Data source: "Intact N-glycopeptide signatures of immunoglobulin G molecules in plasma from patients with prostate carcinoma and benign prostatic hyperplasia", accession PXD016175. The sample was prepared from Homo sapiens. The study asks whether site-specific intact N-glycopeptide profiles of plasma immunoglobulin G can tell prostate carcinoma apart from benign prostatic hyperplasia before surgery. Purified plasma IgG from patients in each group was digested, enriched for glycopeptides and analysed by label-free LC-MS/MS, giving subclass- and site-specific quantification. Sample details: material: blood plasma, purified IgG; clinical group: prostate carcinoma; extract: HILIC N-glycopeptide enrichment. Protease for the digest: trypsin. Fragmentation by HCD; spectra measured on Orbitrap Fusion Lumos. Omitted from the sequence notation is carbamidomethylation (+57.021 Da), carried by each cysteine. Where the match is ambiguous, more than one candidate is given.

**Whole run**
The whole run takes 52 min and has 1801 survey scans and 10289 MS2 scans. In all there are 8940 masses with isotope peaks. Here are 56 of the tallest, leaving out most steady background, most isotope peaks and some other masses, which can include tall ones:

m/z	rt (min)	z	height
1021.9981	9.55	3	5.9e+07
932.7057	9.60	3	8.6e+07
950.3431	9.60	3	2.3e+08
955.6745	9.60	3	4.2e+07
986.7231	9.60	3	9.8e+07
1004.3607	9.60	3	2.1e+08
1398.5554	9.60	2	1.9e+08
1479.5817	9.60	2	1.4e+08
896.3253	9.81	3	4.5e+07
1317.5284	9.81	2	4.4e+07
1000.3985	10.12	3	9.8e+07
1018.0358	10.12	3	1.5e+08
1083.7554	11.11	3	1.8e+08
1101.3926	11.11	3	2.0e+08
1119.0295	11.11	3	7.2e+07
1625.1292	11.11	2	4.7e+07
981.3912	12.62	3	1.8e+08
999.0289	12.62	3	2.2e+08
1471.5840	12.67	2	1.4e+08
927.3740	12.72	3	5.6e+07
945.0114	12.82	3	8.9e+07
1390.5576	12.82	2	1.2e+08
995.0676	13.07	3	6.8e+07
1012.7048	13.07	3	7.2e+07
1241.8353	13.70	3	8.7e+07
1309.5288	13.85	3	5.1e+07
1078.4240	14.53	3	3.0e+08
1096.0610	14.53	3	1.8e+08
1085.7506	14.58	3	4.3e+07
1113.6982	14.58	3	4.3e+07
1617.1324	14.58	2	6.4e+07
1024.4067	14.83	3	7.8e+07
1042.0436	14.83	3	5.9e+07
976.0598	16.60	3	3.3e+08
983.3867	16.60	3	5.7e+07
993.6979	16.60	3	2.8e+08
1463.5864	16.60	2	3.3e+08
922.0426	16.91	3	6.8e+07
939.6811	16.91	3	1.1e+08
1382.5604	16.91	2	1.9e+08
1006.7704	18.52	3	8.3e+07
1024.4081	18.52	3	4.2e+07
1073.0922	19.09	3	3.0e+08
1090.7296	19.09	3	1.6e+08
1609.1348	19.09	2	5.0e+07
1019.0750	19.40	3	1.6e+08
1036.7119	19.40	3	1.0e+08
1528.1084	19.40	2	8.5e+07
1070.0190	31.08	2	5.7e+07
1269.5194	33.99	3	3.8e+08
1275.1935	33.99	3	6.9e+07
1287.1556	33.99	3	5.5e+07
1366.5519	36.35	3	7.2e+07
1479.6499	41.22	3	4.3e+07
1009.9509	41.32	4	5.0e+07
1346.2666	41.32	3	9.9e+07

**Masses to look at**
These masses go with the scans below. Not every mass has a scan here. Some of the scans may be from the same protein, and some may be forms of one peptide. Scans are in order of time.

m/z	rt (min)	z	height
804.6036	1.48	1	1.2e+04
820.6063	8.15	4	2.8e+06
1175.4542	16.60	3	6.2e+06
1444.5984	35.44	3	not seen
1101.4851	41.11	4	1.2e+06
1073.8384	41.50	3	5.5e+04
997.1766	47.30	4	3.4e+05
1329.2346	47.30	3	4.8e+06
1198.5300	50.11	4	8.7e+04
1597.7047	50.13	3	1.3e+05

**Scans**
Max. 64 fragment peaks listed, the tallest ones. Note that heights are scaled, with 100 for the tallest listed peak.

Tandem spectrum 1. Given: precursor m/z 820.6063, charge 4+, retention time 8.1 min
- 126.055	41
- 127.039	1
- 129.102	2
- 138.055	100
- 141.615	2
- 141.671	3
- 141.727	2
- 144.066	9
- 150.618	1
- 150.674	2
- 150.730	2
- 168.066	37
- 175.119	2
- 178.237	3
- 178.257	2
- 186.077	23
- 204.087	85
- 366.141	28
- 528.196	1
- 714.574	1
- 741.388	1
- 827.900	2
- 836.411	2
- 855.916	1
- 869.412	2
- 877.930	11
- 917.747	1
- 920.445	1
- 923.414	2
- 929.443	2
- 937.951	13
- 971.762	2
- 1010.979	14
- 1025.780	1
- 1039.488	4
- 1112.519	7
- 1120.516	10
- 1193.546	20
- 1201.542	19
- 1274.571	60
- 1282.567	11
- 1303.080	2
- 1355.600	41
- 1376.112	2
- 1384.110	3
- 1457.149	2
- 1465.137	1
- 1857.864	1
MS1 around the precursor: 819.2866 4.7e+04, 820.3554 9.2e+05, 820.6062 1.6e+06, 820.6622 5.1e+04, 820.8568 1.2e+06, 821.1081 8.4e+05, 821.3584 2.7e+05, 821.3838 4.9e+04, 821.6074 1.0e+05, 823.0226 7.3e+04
Assigned peaks: no ion series assigned
Peptide candidates: unassigned

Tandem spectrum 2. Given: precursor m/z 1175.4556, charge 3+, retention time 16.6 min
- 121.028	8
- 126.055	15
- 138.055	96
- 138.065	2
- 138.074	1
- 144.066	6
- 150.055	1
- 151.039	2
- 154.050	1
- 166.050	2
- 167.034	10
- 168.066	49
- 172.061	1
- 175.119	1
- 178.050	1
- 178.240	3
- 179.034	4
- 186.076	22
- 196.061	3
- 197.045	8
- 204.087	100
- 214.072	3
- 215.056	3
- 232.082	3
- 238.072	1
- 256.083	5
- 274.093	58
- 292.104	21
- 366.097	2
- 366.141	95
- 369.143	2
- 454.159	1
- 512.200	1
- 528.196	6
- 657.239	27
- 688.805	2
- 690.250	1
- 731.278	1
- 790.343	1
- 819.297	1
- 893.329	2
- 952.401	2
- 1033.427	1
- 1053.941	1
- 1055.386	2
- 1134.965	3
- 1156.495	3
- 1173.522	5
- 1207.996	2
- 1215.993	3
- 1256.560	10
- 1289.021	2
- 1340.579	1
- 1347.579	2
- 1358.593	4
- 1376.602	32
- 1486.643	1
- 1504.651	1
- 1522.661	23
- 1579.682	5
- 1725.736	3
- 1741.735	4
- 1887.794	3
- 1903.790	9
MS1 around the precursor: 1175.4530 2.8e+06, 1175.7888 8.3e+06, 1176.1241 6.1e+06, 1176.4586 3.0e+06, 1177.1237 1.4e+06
Assigned peaks: no ion series assigned
Peptide candidates: unassigned

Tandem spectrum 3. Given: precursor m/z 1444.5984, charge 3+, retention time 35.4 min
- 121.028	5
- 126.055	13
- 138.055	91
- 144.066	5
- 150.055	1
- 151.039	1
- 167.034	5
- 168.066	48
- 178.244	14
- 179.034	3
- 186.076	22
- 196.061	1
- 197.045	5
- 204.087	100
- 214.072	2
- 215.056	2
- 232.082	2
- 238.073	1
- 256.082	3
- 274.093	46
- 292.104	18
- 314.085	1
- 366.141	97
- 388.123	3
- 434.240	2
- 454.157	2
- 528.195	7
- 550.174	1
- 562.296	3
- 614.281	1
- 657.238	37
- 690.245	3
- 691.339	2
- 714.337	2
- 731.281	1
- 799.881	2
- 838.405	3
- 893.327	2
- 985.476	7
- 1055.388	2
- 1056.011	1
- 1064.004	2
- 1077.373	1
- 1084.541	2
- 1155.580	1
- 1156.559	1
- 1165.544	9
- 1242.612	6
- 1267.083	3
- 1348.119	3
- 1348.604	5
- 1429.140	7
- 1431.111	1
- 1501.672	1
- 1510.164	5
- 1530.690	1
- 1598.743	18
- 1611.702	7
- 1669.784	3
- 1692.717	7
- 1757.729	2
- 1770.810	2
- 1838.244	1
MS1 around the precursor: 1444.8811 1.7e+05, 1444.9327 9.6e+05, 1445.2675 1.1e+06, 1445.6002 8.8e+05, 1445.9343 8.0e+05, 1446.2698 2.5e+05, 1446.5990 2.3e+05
Assigned peaks: 434.24 -> y_4, 562.30 -> y_5, 691.34 -> y_6, 838.41 -> y_7, 985.48 -> y_8, 1084.54 -> y_9, 1155.58 -> y_10, 1242.61 -> y_11, 1598.74 -> y_15, 799.88 -> y_15^2+, 1669.78 -> y_16, 138.06 -> oxonium HexNAc fragment, 144.07 -> oxonium HexNAc fragment, 168.07 -> oxonium HexNAc-2H2O, 186.08 -> oxonium HexNAc-H2O, 204.09 -> oxonium HexNAc, 274.09 -> oxonium NeuAc-H2O, 292.10 -> oxonium NeuAc, 366.14 -> oxonium HexHexNAc, 528.20 -> oxonium Hex2HexNAc, 657.24 -> oxonium HexHexNAcNeuAc, 1064.00 -> Y0^2+, 1165.54 -> Y1^2+, 1267.08 -> Y2^2+, 1348.12 -> Y3^2+, 1429.14 -> Y4^2+, 1510.16 -> Y5^2+
Peptide candidates:
1) EN(HexNAc4Hex5NeuAc2)LTAPGSDSAVFFEQGTTR, probable, 90%
Protein: Ceruloplasmin (CP, P00450)

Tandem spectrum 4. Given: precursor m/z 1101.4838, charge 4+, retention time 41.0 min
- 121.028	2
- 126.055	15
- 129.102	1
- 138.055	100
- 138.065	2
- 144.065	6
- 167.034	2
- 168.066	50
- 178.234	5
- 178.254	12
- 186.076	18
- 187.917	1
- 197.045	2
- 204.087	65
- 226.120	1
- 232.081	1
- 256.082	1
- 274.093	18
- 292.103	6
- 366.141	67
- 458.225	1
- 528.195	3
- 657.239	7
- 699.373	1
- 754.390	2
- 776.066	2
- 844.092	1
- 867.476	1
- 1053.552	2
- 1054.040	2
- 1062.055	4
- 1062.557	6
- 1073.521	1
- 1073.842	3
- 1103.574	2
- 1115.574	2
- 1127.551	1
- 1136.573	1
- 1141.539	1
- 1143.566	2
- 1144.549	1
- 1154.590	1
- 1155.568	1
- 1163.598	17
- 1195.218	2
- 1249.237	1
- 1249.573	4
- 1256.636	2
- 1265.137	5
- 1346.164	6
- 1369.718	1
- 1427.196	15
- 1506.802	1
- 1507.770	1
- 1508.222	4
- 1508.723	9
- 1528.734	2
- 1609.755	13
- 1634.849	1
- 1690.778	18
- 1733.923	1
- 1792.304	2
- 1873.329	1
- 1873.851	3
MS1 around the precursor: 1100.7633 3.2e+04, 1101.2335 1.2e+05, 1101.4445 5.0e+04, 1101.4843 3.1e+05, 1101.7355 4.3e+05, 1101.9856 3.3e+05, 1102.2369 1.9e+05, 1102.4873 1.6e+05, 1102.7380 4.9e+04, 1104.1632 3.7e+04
Assigned peaks: 754.39 -> y_6, 867.48 -> y_7, 458.23 -> b_4, 699.37 -> b_6, 1143.57 -> b_10, 1256.64 -> b_11, 1369.72 -> b_12, 1506.80 -> b_13, 1634.85 -> b_14, 1733.92 -> b_15, 129.10 -> y_1-H2O, 1115.57 -> a_10, 138.06 -> oxonium HexNAc fragment, 144.07 -> oxonium HexNAc fragment, 168.07 -> oxonium HexNAc-2H2O, 186.08 -> oxonium HexNAc-H2O, 204.09 -> oxonium HexNAc, 274.09 -> oxonium NeuAc-H2O, 292.10 -> oxonium NeuAc, 366.14 -> oxonium HexHexNAc, 528.20 -> oxonium Hex2HexNAc, 657.24 -> oxonium HexHexNAcNeuAc, 776.07 -> Y1^3+, 1062.06 -> Y0^2+, 1163.60 -> Y1^2+, 1265.14 -> Y2^2+, 1346.16 -> Y3^2+, 1427.20 -> Y4^2+, 1508.22 -> Y5^2+, 1062.56 -> Y0^2+ M+1, 1508.72 -> Y5^2+ M+1
Peptide candidates:
1) VDKDLQSLEDILHQVEN(HexNAc5Hex6NeuAc1)K isolated at M+1, probable, 90%
Protein: Fibrinogen gamma chain (FGG, P02679)

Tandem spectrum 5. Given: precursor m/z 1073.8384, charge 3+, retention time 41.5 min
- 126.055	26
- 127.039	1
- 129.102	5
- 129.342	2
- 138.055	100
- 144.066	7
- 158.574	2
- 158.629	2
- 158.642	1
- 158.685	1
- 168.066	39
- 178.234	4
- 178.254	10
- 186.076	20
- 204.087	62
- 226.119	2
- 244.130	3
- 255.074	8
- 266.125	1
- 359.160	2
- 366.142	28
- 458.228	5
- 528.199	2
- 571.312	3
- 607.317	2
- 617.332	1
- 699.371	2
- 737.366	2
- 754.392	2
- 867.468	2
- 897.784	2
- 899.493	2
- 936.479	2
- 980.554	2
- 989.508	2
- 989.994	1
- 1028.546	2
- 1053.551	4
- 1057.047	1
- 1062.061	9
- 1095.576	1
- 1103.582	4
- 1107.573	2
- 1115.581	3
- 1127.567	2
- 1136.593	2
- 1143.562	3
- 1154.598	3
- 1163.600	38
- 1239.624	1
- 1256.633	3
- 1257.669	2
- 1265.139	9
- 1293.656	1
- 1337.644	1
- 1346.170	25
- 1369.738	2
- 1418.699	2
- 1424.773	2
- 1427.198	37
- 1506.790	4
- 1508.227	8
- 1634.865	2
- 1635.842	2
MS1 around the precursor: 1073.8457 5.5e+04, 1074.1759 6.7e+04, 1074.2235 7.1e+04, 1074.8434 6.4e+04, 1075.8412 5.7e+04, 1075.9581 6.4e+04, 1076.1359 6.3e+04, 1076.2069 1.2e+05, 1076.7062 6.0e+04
Assigned peaks: 617.33 -> y_5, 754.39 -> y_6, 867.47 -> y_7, 980.55 -> y_8, 1095.58 -> y_9, 458.23 -> b_4, 571.31 -> b_5, 699.37 -> b_6, 899.49 -> b_8, 1028.55 -> b_9, 1143.56 -> b_10, 1256.63 -> b_11, 1369.74 -> b_12, 1506.79 -> b_13, 1634.87 -> b_14, 129.10 -> y_1-H2O, 244.13 -> y_2-NH3, 737.37 -> y_6-NH3, 1239.62 -> b_11-NH3, 138.06 -> oxonium HexNAc fragment, 144.07 -> oxonium HexNAc fragment, 168.07 -> oxonium HexNAc-2H2O, 186.08 -> oxonium HexNAc-H2O, 204.09 -> oxonium HexNAc, 366.14 -> oxonium HexHexNAc, 528.20 -> oxonium Hex2HexNAc, 897.78 -> Y3^3+, 1062.06 -> Y0^2+, 1163.60 -> Y1^2+, 1265.14 -> Y2^2+, 1346.17 -> Y3^2+, 1427.20 -> Y4^2+, 1508.23 -> Y5^2+, 266.13 -> internal-HQ, 359.16 -> internal-DKD
Peptide candidates:
1) VDKDLQSLEDILHQVEN(HexNAc3Hex3)K isolated at M+1, probable, 90%
Protein: Fibrinogen gamma chain (FGG, P02679)

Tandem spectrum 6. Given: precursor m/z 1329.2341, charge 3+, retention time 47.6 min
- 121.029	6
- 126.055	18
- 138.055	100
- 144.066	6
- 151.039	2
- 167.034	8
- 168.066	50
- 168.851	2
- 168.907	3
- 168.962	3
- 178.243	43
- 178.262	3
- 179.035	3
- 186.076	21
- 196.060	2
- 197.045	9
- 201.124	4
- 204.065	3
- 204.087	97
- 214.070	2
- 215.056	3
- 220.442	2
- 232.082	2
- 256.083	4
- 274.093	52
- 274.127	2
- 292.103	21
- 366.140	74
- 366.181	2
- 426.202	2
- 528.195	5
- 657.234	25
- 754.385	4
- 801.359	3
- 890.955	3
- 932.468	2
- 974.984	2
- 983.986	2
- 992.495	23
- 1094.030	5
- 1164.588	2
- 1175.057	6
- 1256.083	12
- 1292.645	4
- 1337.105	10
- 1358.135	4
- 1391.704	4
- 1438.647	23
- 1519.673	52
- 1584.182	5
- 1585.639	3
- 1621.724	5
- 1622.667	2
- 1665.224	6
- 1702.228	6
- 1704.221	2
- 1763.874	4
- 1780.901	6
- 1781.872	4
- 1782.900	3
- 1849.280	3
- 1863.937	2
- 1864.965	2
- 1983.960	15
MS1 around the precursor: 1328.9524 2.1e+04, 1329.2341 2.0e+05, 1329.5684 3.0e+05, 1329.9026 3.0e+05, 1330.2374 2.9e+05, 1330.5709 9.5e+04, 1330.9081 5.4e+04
Assigned peaks: 754.39 -> y_6, 801.36 -> b_7, 1164.59 -> b_10, 1292.65 -> b_11, 1391.70 -> b_12, 426.20 -> b_4-H2O, 201.12 -> a_2, 138.06 -> oxonium HexNAc fragment, 144.07 -> oxonium HexNAc fragment, 168.07 -> oxonium HexNAc-2H2O, 186.08 -> oxonium HexNAc-H2O, 204.09 -> oxonium HexNAc, 274.09 -> oxonium NeuAc-H2O, 292.10 -> oxonium NeuAc, 366.14 -> oxonium HexHexNAc, 528.20 -> oxonium Hex2HexNAc, 657.23 -> oxonium HexHexNAcNeuAc, 890.96 -> Y0^2+, 992.50 -> Y1^2+, 1094.03 -> Y2^2+, 1175.06 -> Y3^2+, 1256.08 -> Y4^2+, 1337.11 -> Y5^2+, 1780.90 -> Y0, 1983.96 -> Y1
Peptide candidates:
1) DLQSLEDILHQVEN(HexNAc4Hex5NeuAc2)K, probable, 90%
Protein: Fibrinogen gamma chain (FGG, P02679)

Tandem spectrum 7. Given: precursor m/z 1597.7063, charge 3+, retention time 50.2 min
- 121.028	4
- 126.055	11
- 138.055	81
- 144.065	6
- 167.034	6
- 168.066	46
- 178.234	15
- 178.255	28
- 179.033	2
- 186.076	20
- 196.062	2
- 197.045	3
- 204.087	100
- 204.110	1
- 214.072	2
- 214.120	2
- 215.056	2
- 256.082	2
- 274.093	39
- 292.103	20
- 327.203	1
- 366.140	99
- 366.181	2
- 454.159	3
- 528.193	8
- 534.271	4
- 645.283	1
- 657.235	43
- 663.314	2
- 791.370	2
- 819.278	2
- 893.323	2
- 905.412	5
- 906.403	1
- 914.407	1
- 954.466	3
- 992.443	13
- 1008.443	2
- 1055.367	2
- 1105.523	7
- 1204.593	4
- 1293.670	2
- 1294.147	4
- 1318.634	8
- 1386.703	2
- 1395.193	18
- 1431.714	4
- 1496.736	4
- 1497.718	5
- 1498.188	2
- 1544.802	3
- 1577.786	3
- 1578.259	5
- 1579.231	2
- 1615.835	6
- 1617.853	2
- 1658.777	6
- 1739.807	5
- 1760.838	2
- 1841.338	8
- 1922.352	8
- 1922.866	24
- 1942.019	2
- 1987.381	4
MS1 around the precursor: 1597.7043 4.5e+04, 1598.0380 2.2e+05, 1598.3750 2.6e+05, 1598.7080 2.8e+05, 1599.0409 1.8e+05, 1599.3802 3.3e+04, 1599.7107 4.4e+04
Assigned peaks: 534.27 -> y_4, 663.31 -> y_5, 791.37 -> y_6, 905.41 -> y_7, 992.44 -> y_8, 1105.52 -> y_9, 1204.59 -> y_10, 1318.63 -> y_11, 1431.71 -> y_12, 1544.80 -> y_13, 1615.84 -> y_14, 1942.02 -> y_17, 645.28 -> b_7, 138.06 -> oxonium HexNAc fragment, 144.07 -> oxonium HexNAc fragment, 168.07 -> oxonium HexNAc-2H2O, 186.08 -> oxonium HexNAc-H2O, 204.09 -> oxonium HexNAc, 274.09 -> oxonium NeuAc-H2O, 292.10 -> oxonium NeuAc, 366.14 -> oxonium HexHexNAc, 528.19 -> oxonium Hex2HexNAc, 657.24 -> oxonium HexHexNAcNeuAc, 1293.67 -> Y0^2+, 1395.19 -> Y1^2+, 1496.74 -> Y2^2+, 1658.78 -> Y4^2+, 1739.81 -> Y5^2+, 214.12 -> internal-NV, 327.20 -> internal-VLN
Peptide candidates:
1) GTGN(HexNAc4Hex5NeuAc2)DTVLNVALLNVISNQECNIK, probable, 90%
Protein: Hepatocyte growth factor-like protein (MST1, P26927) (or a close relative)

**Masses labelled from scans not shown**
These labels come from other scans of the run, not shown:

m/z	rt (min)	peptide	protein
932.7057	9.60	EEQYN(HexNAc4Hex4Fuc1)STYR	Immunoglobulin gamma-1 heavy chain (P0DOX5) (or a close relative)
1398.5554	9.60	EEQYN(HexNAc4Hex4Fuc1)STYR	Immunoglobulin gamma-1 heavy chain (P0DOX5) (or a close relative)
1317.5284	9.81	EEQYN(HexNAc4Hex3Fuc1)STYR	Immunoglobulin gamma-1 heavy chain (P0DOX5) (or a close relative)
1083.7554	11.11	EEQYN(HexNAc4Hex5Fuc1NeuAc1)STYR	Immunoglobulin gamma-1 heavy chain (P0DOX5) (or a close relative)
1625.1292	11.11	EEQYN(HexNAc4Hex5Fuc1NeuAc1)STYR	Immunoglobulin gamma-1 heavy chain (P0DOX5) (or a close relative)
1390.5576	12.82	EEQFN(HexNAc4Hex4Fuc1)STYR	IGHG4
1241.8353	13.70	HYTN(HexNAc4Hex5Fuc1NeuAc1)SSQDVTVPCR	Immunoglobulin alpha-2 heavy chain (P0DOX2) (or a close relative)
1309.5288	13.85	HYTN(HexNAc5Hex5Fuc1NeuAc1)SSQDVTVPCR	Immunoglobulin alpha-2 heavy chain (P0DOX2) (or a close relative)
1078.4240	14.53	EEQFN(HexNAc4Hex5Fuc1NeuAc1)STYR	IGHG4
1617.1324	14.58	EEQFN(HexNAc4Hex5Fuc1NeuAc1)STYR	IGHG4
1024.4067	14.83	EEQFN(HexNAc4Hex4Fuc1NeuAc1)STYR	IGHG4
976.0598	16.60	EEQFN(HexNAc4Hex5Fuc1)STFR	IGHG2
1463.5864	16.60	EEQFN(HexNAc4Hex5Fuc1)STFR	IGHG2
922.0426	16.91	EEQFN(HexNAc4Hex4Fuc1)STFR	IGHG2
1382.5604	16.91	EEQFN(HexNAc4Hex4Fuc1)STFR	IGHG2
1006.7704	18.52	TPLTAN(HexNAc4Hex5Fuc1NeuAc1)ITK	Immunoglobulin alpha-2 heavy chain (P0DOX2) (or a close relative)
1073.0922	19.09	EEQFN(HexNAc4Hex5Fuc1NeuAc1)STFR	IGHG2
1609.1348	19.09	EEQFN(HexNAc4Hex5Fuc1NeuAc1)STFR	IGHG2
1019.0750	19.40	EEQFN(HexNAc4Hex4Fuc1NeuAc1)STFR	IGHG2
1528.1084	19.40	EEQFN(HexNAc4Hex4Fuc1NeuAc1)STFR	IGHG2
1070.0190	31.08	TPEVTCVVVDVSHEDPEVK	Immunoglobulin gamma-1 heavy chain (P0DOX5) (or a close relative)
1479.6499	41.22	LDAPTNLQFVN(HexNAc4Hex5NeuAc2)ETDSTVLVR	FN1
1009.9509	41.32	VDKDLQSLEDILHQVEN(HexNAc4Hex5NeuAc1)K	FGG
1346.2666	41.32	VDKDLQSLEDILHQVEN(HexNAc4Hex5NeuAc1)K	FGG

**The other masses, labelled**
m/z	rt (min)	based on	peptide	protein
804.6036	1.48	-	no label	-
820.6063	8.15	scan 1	no label	-
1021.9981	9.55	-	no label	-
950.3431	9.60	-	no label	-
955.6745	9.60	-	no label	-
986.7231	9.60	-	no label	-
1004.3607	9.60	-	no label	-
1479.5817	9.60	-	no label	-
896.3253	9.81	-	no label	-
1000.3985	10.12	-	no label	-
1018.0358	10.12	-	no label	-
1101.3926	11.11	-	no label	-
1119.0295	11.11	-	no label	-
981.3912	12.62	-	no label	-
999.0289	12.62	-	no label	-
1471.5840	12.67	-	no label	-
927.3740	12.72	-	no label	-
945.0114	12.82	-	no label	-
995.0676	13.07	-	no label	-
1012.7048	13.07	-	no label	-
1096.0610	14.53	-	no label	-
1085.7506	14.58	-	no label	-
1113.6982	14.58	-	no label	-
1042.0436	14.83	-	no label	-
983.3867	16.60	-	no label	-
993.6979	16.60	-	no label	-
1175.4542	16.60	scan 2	no label	-
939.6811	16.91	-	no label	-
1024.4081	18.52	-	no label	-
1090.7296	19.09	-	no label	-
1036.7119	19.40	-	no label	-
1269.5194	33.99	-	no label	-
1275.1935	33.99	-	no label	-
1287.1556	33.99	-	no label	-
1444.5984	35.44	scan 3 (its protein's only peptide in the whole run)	EN(HexNAc4Hex5NeuAc2)LTAPGSDSAVFFEQGTTR	CP (rests on one peptide)
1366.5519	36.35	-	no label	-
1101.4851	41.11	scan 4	VDKDLQSLEDILHQVEN(HexNAc5Hex6NeuAc1)K isolated at M+1	FGG
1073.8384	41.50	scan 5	VDKDLQSLEDILHQVEN(HexNAc3Hex3)K isolated at M+1	FGG
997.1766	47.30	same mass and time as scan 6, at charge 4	DLQSLEDILHQVEN(HexNAc4Hex5NeuAc2)K	FGG
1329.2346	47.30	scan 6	DLQSLEDILHQVEN(HexNAc4Hex5NeuAc2)K	FGG
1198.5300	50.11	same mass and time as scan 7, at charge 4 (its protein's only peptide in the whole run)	GTGN(HexNAc4Hex5NeuAc2)DTVLNVALLNVISNQECNIK	MST1 (or a close relative) (rests on one peptide)
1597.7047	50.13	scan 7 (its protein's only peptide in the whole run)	GTGN(HexNAc4Hex5NeuAc2)DTVLNVALLNVISNQECNIK	MST1 (or a close relative) (rests on one peptide)

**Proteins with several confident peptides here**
- Scans 4, 5 and 6: 2 peptides of Fibrinogen gamma chain (FGG, P02679). These scans cover residues 62-79 of its 453 residues.